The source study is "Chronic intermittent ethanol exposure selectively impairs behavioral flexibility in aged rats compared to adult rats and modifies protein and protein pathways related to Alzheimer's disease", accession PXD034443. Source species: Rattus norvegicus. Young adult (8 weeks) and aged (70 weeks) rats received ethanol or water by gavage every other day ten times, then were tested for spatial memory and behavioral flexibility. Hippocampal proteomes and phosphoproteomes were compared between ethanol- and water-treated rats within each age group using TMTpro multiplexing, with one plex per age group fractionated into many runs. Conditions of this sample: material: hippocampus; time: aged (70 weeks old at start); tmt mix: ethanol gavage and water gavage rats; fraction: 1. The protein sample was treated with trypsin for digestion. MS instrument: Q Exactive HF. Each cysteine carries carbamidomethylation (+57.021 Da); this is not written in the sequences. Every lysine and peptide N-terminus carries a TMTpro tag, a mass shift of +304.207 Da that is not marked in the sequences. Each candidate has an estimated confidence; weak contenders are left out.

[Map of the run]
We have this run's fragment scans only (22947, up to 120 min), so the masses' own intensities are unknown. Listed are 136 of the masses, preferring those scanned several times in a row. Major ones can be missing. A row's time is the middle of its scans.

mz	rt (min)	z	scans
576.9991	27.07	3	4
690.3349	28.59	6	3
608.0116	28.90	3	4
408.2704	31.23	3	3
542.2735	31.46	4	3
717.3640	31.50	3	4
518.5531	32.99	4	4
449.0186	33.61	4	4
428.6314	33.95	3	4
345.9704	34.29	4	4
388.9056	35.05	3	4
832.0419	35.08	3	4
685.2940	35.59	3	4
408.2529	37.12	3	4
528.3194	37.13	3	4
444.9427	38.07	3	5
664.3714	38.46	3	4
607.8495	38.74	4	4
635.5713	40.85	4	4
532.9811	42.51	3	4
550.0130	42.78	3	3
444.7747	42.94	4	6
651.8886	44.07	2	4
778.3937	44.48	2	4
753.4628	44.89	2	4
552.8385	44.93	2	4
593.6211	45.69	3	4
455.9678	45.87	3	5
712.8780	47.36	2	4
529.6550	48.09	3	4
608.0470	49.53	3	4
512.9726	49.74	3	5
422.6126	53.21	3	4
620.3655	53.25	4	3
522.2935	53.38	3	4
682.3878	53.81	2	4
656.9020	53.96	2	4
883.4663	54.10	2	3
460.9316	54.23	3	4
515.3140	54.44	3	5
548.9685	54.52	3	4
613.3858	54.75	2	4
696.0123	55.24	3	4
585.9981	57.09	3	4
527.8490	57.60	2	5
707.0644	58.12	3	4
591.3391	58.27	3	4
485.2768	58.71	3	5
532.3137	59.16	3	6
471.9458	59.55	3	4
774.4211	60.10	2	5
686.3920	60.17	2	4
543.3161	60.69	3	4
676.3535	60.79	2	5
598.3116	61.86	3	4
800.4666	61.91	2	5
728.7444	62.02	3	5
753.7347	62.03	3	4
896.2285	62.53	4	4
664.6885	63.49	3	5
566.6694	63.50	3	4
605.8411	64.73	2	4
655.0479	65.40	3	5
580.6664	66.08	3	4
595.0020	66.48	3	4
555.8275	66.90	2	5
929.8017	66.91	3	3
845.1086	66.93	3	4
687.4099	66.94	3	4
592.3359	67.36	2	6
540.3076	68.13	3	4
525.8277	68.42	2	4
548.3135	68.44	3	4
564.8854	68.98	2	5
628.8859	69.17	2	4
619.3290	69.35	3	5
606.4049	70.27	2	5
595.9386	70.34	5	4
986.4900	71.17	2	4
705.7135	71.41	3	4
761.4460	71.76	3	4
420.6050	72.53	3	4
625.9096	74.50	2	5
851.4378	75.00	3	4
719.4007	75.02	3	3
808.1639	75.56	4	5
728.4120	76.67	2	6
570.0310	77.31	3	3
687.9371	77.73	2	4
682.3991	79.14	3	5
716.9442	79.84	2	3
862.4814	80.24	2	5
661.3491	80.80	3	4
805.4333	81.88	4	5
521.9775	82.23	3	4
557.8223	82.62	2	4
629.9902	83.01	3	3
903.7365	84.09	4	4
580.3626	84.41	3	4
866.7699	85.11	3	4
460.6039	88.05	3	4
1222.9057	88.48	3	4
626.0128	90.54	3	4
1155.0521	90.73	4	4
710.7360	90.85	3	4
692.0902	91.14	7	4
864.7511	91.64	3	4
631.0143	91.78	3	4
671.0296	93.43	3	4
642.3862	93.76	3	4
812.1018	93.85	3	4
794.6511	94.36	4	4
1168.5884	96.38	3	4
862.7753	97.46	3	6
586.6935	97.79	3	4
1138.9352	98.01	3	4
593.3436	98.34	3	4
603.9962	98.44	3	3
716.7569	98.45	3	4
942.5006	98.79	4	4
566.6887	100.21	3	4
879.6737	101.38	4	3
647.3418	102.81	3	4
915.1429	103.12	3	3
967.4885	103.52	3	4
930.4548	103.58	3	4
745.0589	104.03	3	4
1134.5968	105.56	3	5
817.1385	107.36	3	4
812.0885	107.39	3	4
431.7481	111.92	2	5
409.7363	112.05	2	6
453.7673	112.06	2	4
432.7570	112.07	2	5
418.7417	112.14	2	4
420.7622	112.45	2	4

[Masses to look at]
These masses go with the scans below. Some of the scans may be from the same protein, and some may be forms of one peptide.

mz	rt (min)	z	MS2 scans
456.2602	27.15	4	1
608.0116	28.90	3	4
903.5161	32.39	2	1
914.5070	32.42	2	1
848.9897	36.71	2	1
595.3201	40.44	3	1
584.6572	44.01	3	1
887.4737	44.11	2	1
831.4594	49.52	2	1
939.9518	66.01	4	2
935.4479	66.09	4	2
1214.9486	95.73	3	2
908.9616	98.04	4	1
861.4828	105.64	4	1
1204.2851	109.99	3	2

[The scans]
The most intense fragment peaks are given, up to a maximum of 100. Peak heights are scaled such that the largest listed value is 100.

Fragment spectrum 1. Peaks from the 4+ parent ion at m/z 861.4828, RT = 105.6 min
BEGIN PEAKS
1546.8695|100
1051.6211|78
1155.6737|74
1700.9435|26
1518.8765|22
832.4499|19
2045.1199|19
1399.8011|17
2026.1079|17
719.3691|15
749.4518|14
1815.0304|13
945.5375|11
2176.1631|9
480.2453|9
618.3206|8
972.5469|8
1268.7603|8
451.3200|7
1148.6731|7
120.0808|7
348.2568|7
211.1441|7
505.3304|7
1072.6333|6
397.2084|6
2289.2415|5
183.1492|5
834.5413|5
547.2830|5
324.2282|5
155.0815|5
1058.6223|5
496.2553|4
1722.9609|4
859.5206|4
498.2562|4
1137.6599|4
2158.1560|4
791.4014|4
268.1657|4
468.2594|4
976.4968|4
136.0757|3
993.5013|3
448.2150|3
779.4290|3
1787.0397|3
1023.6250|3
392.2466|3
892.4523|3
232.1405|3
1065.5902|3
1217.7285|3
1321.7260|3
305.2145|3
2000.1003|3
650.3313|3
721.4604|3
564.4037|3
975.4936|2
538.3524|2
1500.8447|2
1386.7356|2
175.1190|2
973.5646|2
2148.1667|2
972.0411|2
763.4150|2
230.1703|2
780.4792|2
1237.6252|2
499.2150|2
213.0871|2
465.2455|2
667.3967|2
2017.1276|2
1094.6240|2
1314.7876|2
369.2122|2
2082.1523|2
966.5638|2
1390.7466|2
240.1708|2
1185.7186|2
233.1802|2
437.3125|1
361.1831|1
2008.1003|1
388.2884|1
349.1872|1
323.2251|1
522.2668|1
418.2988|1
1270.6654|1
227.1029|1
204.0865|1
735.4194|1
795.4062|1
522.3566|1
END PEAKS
Marked peaks:
175.1190 → y1
232.1405 → y2
361.1831 → y3
448.2150 → y4
547.2830 → y5
618.3206 → y6
719.3691 → y7
832.4499 → y8
945.5375 → y9
1058.6223 → y10
1155.6737 → y11
1268.7603 → y12
1500.8447 → y14
465.2455 → b1
522.2668 → b2
1051.6211 → b4
1148.6731 → b5
1399.8011 → b8
1546.8695 → b9
1700.9435 → b11
972.0411 → b13 2+
1137.6599 → y11-H2O
2026.1079 → b14-H2O
1023.6250 → a4
1518.8765 → a9
155.0815 → internal GP
183.1492 → internal LP-CO
211.1441 → internal LP
268.1657 → internal PGL
324.2282 → internal LPL
349.1872 → internal PPPG
397.2084 → internal PGLE
437.3125 → internal LPLL
496.2553 → internal PPPGF
498.2562 → internal PGLET
120.0808 → imm(F)
305.2145 → tag ion
Peptide candidates:
1. CGPKPPPGFPGLETMLPLLLTAVSEGR - 0.99

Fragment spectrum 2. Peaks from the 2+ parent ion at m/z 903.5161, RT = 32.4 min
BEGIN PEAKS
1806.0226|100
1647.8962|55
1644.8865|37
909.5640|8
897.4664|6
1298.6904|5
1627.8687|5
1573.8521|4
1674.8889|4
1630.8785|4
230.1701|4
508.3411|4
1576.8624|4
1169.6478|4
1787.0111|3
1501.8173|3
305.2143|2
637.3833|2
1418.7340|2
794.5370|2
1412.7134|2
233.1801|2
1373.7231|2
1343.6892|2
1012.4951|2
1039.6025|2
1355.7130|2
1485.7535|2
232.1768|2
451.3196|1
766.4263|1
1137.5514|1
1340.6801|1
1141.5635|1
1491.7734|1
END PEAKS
Marked peaks:
451.3196 → y1
508.3411 → y2
637.3833 → y3
766.4263 → y4
897.4664 → y5
1012.4951 → y6
794.5370 → b2
909.5640 → b3
1169.6478 → b5
1298.6904 → b6
1355.7130 → b7
1806.0226 → precursor
305.2143 → tag ion
Peptide candidates:
1. GKDMEEGK - 0.90

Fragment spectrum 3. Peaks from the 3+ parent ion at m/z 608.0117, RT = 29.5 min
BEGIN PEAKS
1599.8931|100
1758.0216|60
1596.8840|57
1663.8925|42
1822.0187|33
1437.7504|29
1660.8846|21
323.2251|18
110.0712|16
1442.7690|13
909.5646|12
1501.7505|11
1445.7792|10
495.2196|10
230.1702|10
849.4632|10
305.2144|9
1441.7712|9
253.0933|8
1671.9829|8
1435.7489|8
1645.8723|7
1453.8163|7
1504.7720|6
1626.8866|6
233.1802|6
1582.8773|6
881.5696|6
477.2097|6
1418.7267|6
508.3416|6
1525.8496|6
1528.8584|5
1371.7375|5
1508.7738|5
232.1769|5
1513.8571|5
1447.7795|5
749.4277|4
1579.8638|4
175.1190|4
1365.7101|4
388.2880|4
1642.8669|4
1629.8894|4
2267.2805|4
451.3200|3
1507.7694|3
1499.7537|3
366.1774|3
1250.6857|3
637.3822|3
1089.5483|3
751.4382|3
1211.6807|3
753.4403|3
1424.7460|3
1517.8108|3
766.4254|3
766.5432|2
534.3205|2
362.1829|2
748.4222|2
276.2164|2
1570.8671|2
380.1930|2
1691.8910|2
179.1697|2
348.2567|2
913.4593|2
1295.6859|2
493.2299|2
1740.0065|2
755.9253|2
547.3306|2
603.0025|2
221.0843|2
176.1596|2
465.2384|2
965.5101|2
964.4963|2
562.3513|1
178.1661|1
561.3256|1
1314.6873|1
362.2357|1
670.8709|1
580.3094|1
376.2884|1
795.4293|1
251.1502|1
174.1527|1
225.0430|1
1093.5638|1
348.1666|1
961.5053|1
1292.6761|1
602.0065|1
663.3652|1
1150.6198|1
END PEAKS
Against scan 2, this peptide measures about 16.00 Da heavier. The peaks in common include scan 2's b3, y1, y2, y3 and y4. Shifted by that mass: that scan's b6 to 1314.6873, y5 to 913.4593.
Marked peaks:
451.3200 → y1
508.3416 → y2
637.3822 → y3
766.4254 → y4
913.4593 → y5
362.2357 → b1
909.5646 → b3
1314.6873 → b6
748.4222 → y4-H2O
849.4632 → y5-CH4SO
964.4963 → y6-CH4SO
1442.7690 → y7-H2O
1250.6857 → b6-CH4SO
766.5432 → a2
881.5696 → a3
602.0065 → precursor-H2O 3+
1822.0187 → precursor
305.2144 → tag ion
Peptide candidates:
1. GKDM(+15.99)EEGK - 0.90

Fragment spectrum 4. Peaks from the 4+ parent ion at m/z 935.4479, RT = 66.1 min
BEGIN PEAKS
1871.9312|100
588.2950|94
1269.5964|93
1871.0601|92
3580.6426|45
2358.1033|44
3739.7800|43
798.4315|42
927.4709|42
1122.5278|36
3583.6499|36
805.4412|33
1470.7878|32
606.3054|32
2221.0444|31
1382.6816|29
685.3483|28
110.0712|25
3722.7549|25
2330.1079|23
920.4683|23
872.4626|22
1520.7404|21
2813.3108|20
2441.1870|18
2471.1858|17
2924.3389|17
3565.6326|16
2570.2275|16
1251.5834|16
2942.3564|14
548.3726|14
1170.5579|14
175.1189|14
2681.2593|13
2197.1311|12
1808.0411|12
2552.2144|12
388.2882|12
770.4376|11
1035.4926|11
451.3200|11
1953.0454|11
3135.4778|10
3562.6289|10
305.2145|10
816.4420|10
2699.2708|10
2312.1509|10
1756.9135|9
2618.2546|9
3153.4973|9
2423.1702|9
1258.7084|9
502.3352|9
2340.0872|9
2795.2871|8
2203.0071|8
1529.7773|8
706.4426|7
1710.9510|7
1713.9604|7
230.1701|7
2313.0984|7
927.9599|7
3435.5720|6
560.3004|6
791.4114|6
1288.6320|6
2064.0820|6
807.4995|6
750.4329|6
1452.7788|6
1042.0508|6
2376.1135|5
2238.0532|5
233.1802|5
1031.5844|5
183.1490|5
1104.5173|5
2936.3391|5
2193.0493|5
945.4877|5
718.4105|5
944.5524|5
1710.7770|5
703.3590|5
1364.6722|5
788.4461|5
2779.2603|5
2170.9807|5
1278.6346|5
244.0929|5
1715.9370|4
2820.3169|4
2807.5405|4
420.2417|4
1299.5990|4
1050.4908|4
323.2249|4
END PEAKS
Marked peaks:
175.1189 → y1
502.3352 → y4
718.4105 → y6
805.4412 → y7
920.4683 → y8
1035.4926 → y9
1122.5278 → y10
1269.5964 → y11
1382.6816 → y12
420.2417 → b1
588.2950 → b3
685.3483 → b4
798.4315 → b5
927.4709 → b6
1170.5579 → b8
1299.5990 → b9
1104.5173 → y10-H2O
1251.5834 → y11-H2O
1364.6722 → y12-H2O
2423.1702 → y18-NH3
2552.2144 → y19-NH3
2681.2593 → y20-NH3
2795.2871 → y21-NH3
2924.3389 → y22-NH3
2203.0071 → b14-NH3
2340.0872 → b15-NH3
560.3004 → a3
770.4376 → a5
110.0712 → imm(H)
305.2145 → tag ion
Peptide candidates:
1. DGE(-18.01)PIENEEEDDEKHIFSDDSSELTIR - 0.75
2. DGEPIE(-18.01)NEEEDDEKHIFSDDSSELTIR - 0.05
Too few site-determining ions to place the modification firmly.

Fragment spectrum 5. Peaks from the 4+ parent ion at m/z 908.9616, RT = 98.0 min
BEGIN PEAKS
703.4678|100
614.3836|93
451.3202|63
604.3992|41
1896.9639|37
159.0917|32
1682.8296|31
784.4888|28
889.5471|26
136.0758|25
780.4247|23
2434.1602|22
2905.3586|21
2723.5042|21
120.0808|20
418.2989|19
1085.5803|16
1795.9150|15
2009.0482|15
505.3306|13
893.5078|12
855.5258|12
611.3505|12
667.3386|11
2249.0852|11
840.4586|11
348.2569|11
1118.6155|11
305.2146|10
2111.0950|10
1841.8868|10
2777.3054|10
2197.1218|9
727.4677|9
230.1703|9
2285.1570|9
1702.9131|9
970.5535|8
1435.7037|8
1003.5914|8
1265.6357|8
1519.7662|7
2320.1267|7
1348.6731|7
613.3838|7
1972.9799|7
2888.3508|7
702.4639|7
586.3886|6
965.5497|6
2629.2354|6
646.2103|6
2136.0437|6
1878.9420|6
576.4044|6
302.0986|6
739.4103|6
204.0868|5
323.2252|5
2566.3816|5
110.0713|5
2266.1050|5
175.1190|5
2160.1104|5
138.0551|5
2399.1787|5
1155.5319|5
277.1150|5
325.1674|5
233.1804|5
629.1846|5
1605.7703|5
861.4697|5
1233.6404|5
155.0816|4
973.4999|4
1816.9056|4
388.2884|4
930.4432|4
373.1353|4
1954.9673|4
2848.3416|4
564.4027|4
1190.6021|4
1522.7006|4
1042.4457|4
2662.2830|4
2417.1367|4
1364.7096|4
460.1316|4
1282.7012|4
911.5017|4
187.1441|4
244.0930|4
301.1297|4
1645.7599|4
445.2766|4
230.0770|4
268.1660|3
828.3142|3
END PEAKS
Marked peaks:
451.3202 → y1
614.3836 → y2
727.4677 → y3
784.4888 → y4
855.5258 → y5
970.5535 → y6
1519.7662 → y11
1682.8296 → y12
1795.9150 → y13
1896.9639 → y14
2111.0950 → y16
2285.1570 → y18
418.2989 → b1
505.3306 → b2
604.3992 → b3
703.4678 → b4
889.5471 → b5
1003.5914 → b6
1118.6155 → b7
1233.6404 → b8
1348.6731 → b9
1435.7037 → b10
1878.9420 → y14-H2O
586.3886 → b3-H2O
1605.7703 → b12-H2O
2888.3508 → b24-H2O
576.4044 → a3
1816.9056 → precursor 2+
230.0770 → internal ND
244.0930 → internal DAG
301.1297 → internal WN
460.1316 → internal NDDD
136.0758 → imm(Y)
159.0917 → imm(W)
305.2146 → tag ion
Peptide candidates:
1. ISVVWNDDDSSTLTIYNANIDDAGIYK plus a sodium ion in place of a proton (+21.982 Da), site not determined - 0.90

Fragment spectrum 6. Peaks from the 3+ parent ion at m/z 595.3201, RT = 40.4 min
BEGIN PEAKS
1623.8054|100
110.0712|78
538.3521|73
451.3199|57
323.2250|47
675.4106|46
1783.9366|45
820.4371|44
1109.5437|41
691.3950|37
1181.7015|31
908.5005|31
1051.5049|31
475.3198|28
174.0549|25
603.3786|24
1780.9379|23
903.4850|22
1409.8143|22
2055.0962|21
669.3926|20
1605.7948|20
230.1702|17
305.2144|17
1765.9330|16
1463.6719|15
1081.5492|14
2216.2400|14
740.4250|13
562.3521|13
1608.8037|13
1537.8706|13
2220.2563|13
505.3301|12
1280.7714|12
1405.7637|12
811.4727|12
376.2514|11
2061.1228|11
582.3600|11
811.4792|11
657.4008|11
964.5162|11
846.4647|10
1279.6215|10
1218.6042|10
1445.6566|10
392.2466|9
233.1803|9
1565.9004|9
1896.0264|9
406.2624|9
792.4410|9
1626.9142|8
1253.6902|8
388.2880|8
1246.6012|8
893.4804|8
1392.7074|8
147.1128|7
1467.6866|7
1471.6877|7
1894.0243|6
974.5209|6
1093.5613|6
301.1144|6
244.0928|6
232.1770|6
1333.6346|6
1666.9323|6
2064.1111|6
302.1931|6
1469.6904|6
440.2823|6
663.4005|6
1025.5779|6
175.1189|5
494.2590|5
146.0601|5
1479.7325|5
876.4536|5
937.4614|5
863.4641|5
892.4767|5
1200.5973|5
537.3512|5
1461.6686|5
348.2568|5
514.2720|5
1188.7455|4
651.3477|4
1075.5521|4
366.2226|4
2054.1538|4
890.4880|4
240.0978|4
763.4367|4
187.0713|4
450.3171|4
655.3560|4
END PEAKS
Marked peaks:
451.3199 → y1
538.3521 → y2
675.4106 → y3
893.4804 → y4
964.5162 → y5
1093.5613 → y6
1279.6215 → y8
1392.7074 → y9
392.2466 → b1
505.3301 → b2
562.3521 → b3
691.3950 → b4
820.4371 → b5
1109.5437 → b7
1246.6012 → b8
1333.6346 → b9
657.4008 → y3-H2O
876.4536 → y4-NH3
1075.5521 → y6-H2O
663.4005 → a4
792.4410 → a5
1081.5492 → a7
1218.6042 → a8
892.4767 → precursor 2+
1783.9366 → precursor
110.0712 → imm(H)
305.2144 → tag ion
Peptide candidates:
1. SLGEEAW(+31.99)HSK - 0.90

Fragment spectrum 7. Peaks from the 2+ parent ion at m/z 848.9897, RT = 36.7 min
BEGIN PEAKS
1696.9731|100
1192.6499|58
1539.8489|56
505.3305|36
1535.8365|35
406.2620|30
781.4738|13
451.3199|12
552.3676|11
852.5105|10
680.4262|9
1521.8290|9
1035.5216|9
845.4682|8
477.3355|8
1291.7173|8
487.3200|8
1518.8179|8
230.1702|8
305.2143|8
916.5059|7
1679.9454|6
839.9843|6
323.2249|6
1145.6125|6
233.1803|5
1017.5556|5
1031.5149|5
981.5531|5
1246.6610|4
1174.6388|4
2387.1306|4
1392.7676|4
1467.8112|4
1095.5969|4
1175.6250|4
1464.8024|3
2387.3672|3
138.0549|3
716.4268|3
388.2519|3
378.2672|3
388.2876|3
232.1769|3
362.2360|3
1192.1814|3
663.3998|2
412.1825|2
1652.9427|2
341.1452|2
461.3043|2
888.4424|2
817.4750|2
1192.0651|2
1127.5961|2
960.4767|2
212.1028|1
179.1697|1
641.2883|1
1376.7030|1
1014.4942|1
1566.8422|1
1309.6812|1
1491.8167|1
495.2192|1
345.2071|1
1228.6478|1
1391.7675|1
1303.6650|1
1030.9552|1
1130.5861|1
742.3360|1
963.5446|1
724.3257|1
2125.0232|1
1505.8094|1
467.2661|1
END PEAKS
Marked peaks:
451.3199 → y1
552.3676 → y2
680.4262 → y3
781.4738 → y4
852.5105 → y5
981.5531 → y6
1095.5969 → y7
1192.6499 → y8
1291.7173 → y9
406.2620 → b1
505.3305 → b2
716.4268 → b4
845.4682 → b5
916.5059 → b6
1017.5556 → b7
1145.6125 → b8
1246.6610 → b9
663.3998 → y3-NH3
963.5446 → y6-H2O
1174.6388 → y8-H2O
1175.6250 → y8-NH3
487.3200 → b2-H2O
1127.5961 → b8-H2O
1228.6478 → b9-H2O
378.2672 → a1
477.3355 → a2
817.4750 → a5
839.9843 → precursor-H2O 2+
1696.9731 → precursor
212.1028 → internal PN
341.1452 → internal PNE
412.1825 → internal PNEA
641.2883 → internal PNEATQ
305.2143 → tag ion
Peptide candidates:
1. TVPNEATQTK - 0.99

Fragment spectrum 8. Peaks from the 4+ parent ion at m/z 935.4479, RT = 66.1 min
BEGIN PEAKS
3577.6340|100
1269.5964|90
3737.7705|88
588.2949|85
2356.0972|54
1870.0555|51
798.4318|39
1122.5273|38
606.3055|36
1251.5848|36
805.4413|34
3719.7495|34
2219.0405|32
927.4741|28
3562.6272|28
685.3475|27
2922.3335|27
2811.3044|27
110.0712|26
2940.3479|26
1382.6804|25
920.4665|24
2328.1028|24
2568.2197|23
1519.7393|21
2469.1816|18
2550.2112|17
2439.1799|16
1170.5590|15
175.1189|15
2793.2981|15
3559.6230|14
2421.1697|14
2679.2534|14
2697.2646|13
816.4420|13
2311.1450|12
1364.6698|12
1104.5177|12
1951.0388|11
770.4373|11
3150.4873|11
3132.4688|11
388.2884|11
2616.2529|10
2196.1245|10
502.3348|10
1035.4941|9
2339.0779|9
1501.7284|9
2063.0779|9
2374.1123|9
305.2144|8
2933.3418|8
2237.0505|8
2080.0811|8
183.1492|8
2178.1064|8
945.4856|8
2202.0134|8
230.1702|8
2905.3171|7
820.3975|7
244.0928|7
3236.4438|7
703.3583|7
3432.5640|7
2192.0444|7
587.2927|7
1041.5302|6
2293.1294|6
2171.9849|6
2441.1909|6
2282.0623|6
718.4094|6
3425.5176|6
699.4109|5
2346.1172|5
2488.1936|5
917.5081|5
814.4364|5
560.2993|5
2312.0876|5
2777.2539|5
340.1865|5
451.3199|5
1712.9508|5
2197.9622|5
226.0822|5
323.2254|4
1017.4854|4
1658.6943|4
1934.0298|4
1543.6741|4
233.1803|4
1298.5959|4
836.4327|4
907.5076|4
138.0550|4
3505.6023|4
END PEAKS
Marked peaks: none made
Peptide candidates: no confident match

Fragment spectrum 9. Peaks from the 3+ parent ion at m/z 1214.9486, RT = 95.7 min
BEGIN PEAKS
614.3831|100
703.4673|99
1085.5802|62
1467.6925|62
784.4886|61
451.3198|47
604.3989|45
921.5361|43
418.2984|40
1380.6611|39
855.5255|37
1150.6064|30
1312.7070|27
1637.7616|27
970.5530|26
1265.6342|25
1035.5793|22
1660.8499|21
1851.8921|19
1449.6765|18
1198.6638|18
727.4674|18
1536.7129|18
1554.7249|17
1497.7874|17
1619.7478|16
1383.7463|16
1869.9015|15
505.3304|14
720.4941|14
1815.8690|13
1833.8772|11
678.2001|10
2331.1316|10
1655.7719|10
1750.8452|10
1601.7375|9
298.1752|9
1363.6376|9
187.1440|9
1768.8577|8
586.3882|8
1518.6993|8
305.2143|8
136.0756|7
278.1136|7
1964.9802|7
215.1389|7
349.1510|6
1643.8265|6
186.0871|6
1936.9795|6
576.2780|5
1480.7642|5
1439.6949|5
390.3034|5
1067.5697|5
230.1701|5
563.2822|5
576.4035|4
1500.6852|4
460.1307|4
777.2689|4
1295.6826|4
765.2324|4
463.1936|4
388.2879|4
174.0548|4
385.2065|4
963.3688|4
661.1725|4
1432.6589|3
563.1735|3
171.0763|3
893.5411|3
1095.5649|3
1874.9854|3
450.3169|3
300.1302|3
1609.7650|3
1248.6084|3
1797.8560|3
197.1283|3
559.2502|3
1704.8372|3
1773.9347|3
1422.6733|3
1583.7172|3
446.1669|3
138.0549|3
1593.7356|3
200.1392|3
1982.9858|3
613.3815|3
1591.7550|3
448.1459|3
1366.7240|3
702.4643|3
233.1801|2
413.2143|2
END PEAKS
Relative to scan 5, this peptide measures about 10.01 Da heavier. Shared peaks include that scan's b3, b4, y1, y2, y3, y4, y5 and y6.
Marked peaks:
451.3198 → y1
614.3831 → y2
727.4674 → y3
784.4886 → y4
855.5255 → y5
970.5530 → y6
1085.5802 → y7
1198.6638 → y8
1312.7070 → y9
1383.7463 → y10
1497.7874 → y11
1660.8499 → y12
1773.9347 → y13
1874.9854 → y14
418.2984 → b1
505.3304 → b2
604.3989 → b3
703.4673 → b4
921.5361 → b5
1035.5793 → b6
1150.6064 → b7
1265.6342 → b8
1380.6611 → b9
1467.6925 → b10
1554.7249 → b11
1655.7719 → b12
1768.8577 → b13
1869.9015 → b14
1982.9858 → b15
2331.1316 → b18
1067.5697 → y7-H2O
1295.6826 → y9-NH3
1366.7240 → y10-NH3
1480.7642 → y11-NH3
1643.8265 → y12-NH3
586.3882 → b3-H2O
1248.6084 → b8-NH3
1363.6376 → b9-NH3
1449.6765 → b10-H2O
1536.7129 → b11-H2O
1637.7616 → b12-H2O
1750.8452 → b13-H2O
1851.8921 → b14-H2O
1964.9802 → b15-H2O
390.3034 → a1
576.4035 → a3
893.5411 → a5
1439.6949 → a10
186.0871 → internal NA
187.1440 → internal TL-CO
197.1283 → internal TL-H2O
215.1389 → internal TL
278.1136 → internal YN
300.1302 → internal NAN
349.1510 → internal YNA
413.2143 → internal NANI
448.1459 → internal W(+31.99)ND
460.1307 → internal NDDD
463.1936 → internal YNAN
563.1735 → internal W(+31.99)NDD
136.0756 → imm(Y)
305.2143 → tag ion
Peptide candidates:
1. ISVVW(+31.99)NDDDSSTLTIYNANIDDAGIYK - 0.90

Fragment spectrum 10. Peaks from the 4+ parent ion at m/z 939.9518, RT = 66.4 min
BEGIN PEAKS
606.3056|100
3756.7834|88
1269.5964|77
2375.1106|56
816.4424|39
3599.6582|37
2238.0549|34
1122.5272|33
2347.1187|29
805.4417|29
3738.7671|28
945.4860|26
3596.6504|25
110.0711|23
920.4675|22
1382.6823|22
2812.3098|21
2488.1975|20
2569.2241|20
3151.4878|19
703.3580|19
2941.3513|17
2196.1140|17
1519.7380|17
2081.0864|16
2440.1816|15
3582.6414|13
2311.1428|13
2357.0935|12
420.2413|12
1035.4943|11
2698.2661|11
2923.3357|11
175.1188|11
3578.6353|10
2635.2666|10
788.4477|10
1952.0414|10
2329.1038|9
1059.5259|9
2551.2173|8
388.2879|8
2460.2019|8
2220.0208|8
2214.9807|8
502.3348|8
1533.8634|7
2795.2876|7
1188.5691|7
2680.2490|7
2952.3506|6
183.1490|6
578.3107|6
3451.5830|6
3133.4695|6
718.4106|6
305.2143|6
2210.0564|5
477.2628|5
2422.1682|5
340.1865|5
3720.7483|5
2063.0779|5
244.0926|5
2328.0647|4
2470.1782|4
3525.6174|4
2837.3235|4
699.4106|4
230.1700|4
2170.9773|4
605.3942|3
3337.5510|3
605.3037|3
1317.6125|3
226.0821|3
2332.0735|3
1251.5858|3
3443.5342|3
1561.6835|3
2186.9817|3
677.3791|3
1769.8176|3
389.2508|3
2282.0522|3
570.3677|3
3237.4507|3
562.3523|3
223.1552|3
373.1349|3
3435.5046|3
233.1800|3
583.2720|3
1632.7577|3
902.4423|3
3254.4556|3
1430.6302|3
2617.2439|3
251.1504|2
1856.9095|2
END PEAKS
Marked peaks:
175.1188 → y1
389.2508 → y3
502.3348 → y4
718.4106 → y6
805.4417 → y7
920.4675 → y8
1035.4943 → y9
1122.5272 → y10
1269.5964 → y11
1382.6823 → y12
1519.7380 → y13
1952.0414 → y14
2081.0864 → y15
2196.1140 → y16
2311.1428 → y17
2440.1816 → y18
2569.2241 → y19
2698.2661 → y20
2812.3098 → y21
2941.3513 → y22
3151.4878 → y24
3337.5510 → y26
420.2413 → b1
477.2628 → b2
606.3056 → b3
703.3580 → b4
816.4424 → b5
945.4860 → b6
1059.5259 → b7
1188.5691 → b8
1317.6125 → b9
1561.6835 → b11
2238.0549 → b14
2375.1106 → b15
2488.1975 → b16
2635.2666 → b17
2837.3235 → b19
2952.3506 → b20
1251.5858 → y11-H2O
2063.0779 → y15-H2O
2422.1682 → y18-H2O
2551.2173 → y19-H2O
2680.2490 → y20-H2O
2795.2876 → y21-NH3
2923.3357 → y22-H2O
3133.4695 → y24-H2O
2357.0935 → b15-H2O
2470.1782 → b16-H2O
2617.2439 → b17-H2O
3237.4507 → b23-H2O
3451.5830 → b25-H2O
578.3107 → a3
788.4477 → a5
2210.0564 → a14
2347.1187 → a15
2460.2019 → a16
3756.7834 → precursor
223.1552 → internal HI-CO
226.0821 → internal EN-H2O
244.0926 → internal EN
251.1504 → internal HI
340.1865 → internal EPI
373.1349 → internal ENE
562.3523 → internal EK
570.3677 → internal KH
583.2720 → internal PIENE
677.3791 → internal DEK
699.4106 → internal EKH
110.0711 → imm(H)
305.2143 → tag ion
Peptide candidates:
1. DGEPIENEEEDDEKHIFSDDSSELTIR - 0.99

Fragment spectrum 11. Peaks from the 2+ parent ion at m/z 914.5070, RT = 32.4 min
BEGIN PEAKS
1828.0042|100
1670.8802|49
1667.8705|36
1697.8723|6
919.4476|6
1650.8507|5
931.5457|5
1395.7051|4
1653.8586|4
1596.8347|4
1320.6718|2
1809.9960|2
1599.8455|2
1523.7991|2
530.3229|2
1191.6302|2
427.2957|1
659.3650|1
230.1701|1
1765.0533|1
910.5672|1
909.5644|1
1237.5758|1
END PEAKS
Marked peaks:
919.4476 → y5
909.5644 → b3
1191.6302 → b5
1320.6718 → b6
1828.0042 → precursor
910.5672 → b3 13C
Peptide candidates:
1. GKDMEEGK and a sodium ion in place of a proton (+21.982 Da), position not fixed by the fragments - 0.40

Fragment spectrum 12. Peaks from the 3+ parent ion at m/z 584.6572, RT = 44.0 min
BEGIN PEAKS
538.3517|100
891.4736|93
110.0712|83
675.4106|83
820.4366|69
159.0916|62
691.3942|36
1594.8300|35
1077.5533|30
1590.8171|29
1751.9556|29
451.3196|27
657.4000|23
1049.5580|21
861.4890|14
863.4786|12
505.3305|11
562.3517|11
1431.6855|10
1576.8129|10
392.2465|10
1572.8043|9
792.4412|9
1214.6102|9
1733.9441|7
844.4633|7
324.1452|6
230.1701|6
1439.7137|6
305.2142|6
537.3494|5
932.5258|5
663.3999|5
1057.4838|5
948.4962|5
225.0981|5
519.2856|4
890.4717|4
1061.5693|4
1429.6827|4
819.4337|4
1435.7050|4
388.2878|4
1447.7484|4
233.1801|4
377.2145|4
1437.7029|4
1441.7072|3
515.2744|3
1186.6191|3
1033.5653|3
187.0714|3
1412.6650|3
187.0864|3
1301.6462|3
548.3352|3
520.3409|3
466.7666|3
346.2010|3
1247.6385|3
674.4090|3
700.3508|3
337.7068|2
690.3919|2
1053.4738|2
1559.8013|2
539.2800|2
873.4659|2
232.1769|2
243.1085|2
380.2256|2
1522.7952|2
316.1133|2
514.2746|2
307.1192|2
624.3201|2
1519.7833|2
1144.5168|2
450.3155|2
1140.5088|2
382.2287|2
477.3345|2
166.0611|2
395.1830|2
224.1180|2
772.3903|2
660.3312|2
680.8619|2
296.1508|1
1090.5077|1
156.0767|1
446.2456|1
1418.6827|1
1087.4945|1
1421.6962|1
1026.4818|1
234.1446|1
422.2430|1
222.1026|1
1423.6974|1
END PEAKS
Compared with scan 6, this peptide measures about 31.99 Da lighter. Recurring here: scan 6's b1, b2, b3, b4, b5, y1, y2 and y3. Shifted by that mass: scan 6's b7 to 1077.5533, b8 to 1214.6102, b9 to 1301.6462, y4 to 861.4890, y5 to 932.5258.
Marked peaks:
451.3196 → y1
538.3517 → y2
675.4106 → y3
861.4890 → y4
932.5258 → y5
466.7666 → y5 2+
1061.5693 → y6
1247.6385 → y8
624.3201 → y8 2+
680.8619 → y9 2+
392.2465 → b1
505.3305 → b2
562.3517 → b3
691.3942 → b4
820.4366 → b5
891.4736 → b6
1077.5533 → b7
1214.6102 → b8
1301.6462 → b9
520.3409 → y2-H2O
657.4000 → y3-H2O
844.4633 → y4-NH3
422.2430 → y4-H2O 2+
873.4659 → b6-H2O
477.3345 → a2
663.3999 → a4
792.4412 → a5
863.4786 → a6
1049.5580 → a7
1186.6191 → a8
1751.9556 → precursor
187.0714 → internal GE
225.0981 → internal HS
296.1508 → internal WH-CO
316.1133 → internal GEE
324.1452 → internal WH
395.1830 → internal AWH
110.0712 → imm(H)
159.0916 → imm(W)
305.2142 → tag ion
Peptide candidates:
1. SLGEEAWHSK - 0.99

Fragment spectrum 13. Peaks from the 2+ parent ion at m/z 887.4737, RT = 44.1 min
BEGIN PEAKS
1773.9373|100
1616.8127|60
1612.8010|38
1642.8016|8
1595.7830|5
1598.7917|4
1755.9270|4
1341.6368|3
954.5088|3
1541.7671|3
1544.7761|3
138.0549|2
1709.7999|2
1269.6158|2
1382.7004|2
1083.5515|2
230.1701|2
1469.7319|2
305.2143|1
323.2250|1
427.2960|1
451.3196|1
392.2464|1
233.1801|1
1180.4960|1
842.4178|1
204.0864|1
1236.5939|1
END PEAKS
Marked peaks:
451.3196 → y1
1083.5515 → y6
1269.6158 → y8
1382.7004 → y9
392.2464 → b1
842.4178 → b5
1236.5939 → b8
1773.9373 → precursor
305.2143 → tag ion
Peptide candidates:
1. SLGEEAWHSK with a sodium ion in place of a proton (+21.982 Da); the site is not settled - 0.40

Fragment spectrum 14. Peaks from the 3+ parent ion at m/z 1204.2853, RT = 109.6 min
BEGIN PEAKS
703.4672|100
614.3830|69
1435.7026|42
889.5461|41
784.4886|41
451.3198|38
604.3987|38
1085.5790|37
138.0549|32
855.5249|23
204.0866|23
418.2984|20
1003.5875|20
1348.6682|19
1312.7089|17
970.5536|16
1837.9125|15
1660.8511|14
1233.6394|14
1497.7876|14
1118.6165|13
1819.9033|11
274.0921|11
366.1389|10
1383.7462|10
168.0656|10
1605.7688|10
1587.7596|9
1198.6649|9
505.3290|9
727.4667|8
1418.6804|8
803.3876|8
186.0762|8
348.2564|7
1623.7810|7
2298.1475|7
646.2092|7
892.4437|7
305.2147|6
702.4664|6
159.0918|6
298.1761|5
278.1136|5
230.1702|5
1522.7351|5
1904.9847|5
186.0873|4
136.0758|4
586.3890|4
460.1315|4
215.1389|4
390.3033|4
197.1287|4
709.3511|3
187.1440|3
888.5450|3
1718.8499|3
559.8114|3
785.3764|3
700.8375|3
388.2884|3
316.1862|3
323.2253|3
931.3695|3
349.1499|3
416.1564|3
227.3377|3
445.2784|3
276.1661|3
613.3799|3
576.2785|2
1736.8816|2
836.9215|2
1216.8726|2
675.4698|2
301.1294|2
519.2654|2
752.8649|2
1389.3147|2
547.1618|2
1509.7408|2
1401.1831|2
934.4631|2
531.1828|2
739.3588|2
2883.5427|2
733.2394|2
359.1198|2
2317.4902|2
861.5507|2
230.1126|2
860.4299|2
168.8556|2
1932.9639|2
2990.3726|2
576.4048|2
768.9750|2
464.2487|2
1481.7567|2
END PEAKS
Relative to scan 5, the neutral mass is about 21.98 Da lighter. The peaks in common include that scan's b9, b10, y1, y2, y3, y4, y5 and y6. Shifted by that mass: that scan's y11 to 1497.7876, y12 to 1660.8511.
Marked peaks:
451.3198 → y1
614.3830 → y2
727.4667 → y3
784.4886 → y4
855.5249 → y5
970.5536 → y6
1085.5790 → y7
1198.6649 → y8
1312.7089 → y9
1383.7462 → y10
1497.7876 → y11
1660.8511 → y12
418.2984 → b1
505.3290 → b2
604.3987 → b3
703.4672 → b4
889.5461 → b5
1003.5875 → b6
1118.6165 → b7
1233.6394 → b8
1348.6682 → b9
1435.7026 → b10
1522.7351 → b11
1623.7810 → b12
1837.9125 → b14
586.3890 → b3-H2O
1418.6804 → b10-NH3
1605.7688 → b12-H2O
1718.8499 → b13-H2O
1819.9033 → b14-H2O
390.3033 → a1
576.4048 → a3
675.4698 → a4
861.5507 → a5
186.0873 → internal NA
187.1440 → internal TL-CO
197.1287 → internal TL-H2O
215.1389 → internal TL
278.1136 → internal YN
298.1761 → internal TLT-H2O
301.1294 → internal WN
316.1862 → internal TLT
349.1499 → internal YNA
359.1198 → internal DDAG
416.1564 → internal WND
460.1315 → internal NDDD
531.1828 → internal WNDD
136.0758 → imm(Y)
159.0918 → imm(W)
305.2147 → tag ion
Peptide candidates:
1. ISVVWNDDDSSTLTIYNANIDDAGIYK - 0.99

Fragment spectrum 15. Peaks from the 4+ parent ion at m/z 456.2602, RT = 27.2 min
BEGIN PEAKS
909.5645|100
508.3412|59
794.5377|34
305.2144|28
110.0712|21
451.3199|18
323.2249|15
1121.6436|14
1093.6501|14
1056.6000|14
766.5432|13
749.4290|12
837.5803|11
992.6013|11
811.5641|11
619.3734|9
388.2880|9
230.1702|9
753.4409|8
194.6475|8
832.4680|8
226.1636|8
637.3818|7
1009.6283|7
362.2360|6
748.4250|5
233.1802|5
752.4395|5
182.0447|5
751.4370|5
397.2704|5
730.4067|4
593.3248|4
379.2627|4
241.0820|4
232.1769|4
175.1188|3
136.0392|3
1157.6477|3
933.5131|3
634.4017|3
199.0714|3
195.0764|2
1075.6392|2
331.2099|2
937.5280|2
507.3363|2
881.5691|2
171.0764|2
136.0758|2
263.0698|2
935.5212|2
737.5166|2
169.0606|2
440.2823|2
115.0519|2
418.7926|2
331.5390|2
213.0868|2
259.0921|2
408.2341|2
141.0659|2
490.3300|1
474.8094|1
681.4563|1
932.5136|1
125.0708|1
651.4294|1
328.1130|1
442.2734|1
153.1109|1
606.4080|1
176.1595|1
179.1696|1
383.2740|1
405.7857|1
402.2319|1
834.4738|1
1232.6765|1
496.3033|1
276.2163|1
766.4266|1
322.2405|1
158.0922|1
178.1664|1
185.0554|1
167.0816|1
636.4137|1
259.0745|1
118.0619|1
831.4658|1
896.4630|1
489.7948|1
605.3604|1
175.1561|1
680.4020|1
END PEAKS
Same neutral mass as scan 3, at another charge, but 2 min earlier. Shared peaks include that scan's b1, b3, y1, y2, y3 and y4.
Marked peaks:
451.3199 → y1
226.1636 → y1 2+
508.3412 → y2
637.3818 → y3
766.4266 → y4
362.2360 → b1
794.5377 → b2
909.5645 → b3
1056.6000 → b4
593.3248 → b5 2+
490.3300 → y2-H2O
619.3734 → y3-H2O
992.6013 → b4-CH4SO
1121.6436 → b5-CH4SO
766.5432 → a2
881.5691 → a3
241.0820 → internal EE-H2O
259.0921 → internal EE
263.0698 → internal DM(+15.99)
305.2144 → tag ion
Peptide candidates:
1. GKDM(+15.99)EEGK - 0.99

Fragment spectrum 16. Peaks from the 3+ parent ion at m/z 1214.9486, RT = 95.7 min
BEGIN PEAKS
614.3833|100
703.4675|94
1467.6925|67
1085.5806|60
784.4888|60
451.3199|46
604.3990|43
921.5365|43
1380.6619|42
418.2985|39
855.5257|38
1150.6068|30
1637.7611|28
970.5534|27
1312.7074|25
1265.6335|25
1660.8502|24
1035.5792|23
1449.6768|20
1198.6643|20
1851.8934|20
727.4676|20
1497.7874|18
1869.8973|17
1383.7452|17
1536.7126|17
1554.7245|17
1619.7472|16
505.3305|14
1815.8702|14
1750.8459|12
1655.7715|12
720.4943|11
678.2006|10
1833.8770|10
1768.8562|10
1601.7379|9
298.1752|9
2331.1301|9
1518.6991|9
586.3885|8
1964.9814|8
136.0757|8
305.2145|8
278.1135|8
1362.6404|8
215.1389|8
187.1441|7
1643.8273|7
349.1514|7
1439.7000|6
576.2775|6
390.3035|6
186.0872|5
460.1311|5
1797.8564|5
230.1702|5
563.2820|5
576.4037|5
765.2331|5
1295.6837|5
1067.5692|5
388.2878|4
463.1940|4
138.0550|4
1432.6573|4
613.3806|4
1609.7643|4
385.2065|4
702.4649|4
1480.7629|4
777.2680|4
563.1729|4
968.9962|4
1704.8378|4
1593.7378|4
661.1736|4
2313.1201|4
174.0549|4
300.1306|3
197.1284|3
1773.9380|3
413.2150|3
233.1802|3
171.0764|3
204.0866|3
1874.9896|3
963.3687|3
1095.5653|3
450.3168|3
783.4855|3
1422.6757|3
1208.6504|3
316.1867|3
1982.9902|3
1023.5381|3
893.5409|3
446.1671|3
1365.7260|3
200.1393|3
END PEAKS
The same precursor as scan 9 and at about the same time. Recurring here: scan 9's y7, y8, y9, y10, y11, y12, y13 and y14.
Marked peaks:
451.3199 → y1
614.3833 → y2
727.4676 → y3
784.4888 → y4
855.5257 → y5
970.5534 → y6
1085.5806 → y7
1198.6643 → y8
1312.7074 → y9
1383.7452 → y10
1497.7874 → y11
1660.8502 → y12
1773.9380 → y13
1874.9896 → y14
418.2985 → b1
505.3305 → b2
604.3990 → b3
703.4675 → b4
921.5365 → b5
1035.5792 → b6
1150.6068 → b7
1265.6335 → b8
1380.6619 → b9
1467.6925 → b10
1554.7245 → b11
1655.7715 → b12
1768.8562 → b13
1869.8973 → b14
1982.9902 → b15
2331.1301 → b18
1067.5692 → y7-H2O
1295.6837 → y9-NH3
1365.7260 → y10-H2O
1480.7629 → y11-NH3
1643.8273 → y12-NH3
586.3885 → b3-H2O
1362.6404 → b9-H2O
1449.6768 → b10-H2O
1536.7126 → b11-H2O
1637.7611 → b12-H2O
1750.8459 → b13-H2O
1851.8934 → b14-H2O
1964.9814 → b15-H2O
2313.1201 → b18-H2O
390.3035 → a1
576.4037 → a3
893.5409 → a5
1439.7000 → a10
186.0872 → internal NA
187.1441 → internal TL-CO
197.1284 → internal TL-H2O
215.1389 → internal TL
278.1135 → internal YN
298.1752 → internal TLT-H2O
300.1306 → internal NAN
316.1867 → internal TLT
349.1514 → internal YNA
413.2150 → internal NANI
460.1311 → internal NDDD
463.1940 → internal YNAN
563.1729 → internal W(+31.99)NDD
136.0757 → imm(Y)
305.2145 → tag ion
Peptide candidates:
1. ISVVW(+31.99)NDDDSSTLTIYNANIDDAGIYK - 0.90

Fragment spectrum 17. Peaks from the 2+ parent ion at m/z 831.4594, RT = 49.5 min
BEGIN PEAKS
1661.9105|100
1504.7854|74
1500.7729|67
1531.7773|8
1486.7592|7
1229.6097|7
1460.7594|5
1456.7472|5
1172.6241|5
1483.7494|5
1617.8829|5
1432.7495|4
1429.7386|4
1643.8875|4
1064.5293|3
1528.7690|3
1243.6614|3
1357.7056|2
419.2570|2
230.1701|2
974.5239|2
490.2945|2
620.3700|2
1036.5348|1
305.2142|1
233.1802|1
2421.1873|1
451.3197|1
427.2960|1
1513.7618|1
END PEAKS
Marked peaks:
451.3197 → y1
974.5239 → y5
1172.6241 → y7
1243.6614 → y8
419.2570 → b1
490.2945 → b2
1064.5293 → b7
1036.5348 → a7
1661.9105 → precursor
305.2142 → tag ion
Peptide candidates:
1. NAPTPQEFK with a sodium ion in place of a proton (+21.982 Da) (unlocalised) - 0.40

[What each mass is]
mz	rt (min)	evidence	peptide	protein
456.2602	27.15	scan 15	GKDM(+15.99)EEGK	Ncam1
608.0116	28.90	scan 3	GKDM(+15.99)EEGK	Ncam1
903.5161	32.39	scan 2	GKDMEEGK	Ncam1
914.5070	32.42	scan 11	GKDMEEGK with a sodium ion in place of a proton (+21.982 Da); the site is not settled (only a guess)	Ncam1, if the peptide is right
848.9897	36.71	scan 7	TVPNEATQTK	Ncam1
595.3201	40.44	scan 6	SLGEEAW(+31.99)HSK	Ncam1
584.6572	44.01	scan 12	SLGEEAWHSK	Ncam1
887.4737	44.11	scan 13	SLGEEAWHSK with a sodium ion in place of a proton (+21.982 Da); the site is not settled (only a guess)	Ncam1, if the peptide is right
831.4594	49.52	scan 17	NAPTPQEFK, carrying a sodium ion in place of a proton (+21.982 Da) at an undetermined site (only a guess)	Ncam1, if the peptide is right
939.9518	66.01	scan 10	DGEPIENEEEDDEKHIFSDDSSELTIR	Ncam1
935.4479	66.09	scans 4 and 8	DGE(-18.01)PIENEEEDDEKHIFSDDSSELTIR (uncertain)	Ncam1, if the peptide is right
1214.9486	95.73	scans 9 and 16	ISVVW(+31.99)NDDDSSTLTIYNANIDDAGIYK	Ncam1
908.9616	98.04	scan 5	ISVVWNDDDSSTLTIYNANIDDAGIYK with a sodium ion in place of a proton (+21.982 Da) (unlocalised)	Ncam1
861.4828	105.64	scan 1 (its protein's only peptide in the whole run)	CGPKPPPGFPGLETMLPLLLTAVSEGR	Cad (rests on one peptide)
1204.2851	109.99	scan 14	ISVVWNDDDSSTLTIYNANIDDAGIYK	Ncam1

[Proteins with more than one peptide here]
- Scans 2, 3, 5, 6, 7, 9, 10, 12, 14, 15 and 16: 5 peptides of Neural cell adhesion molecule 1 (Ncam1, P13596). These scans cover residues 69-95, 250-276, 550-559, 769-776 and 843-852 of its 858 residues. Scans 4, 11, 13 and 17 may belong here too.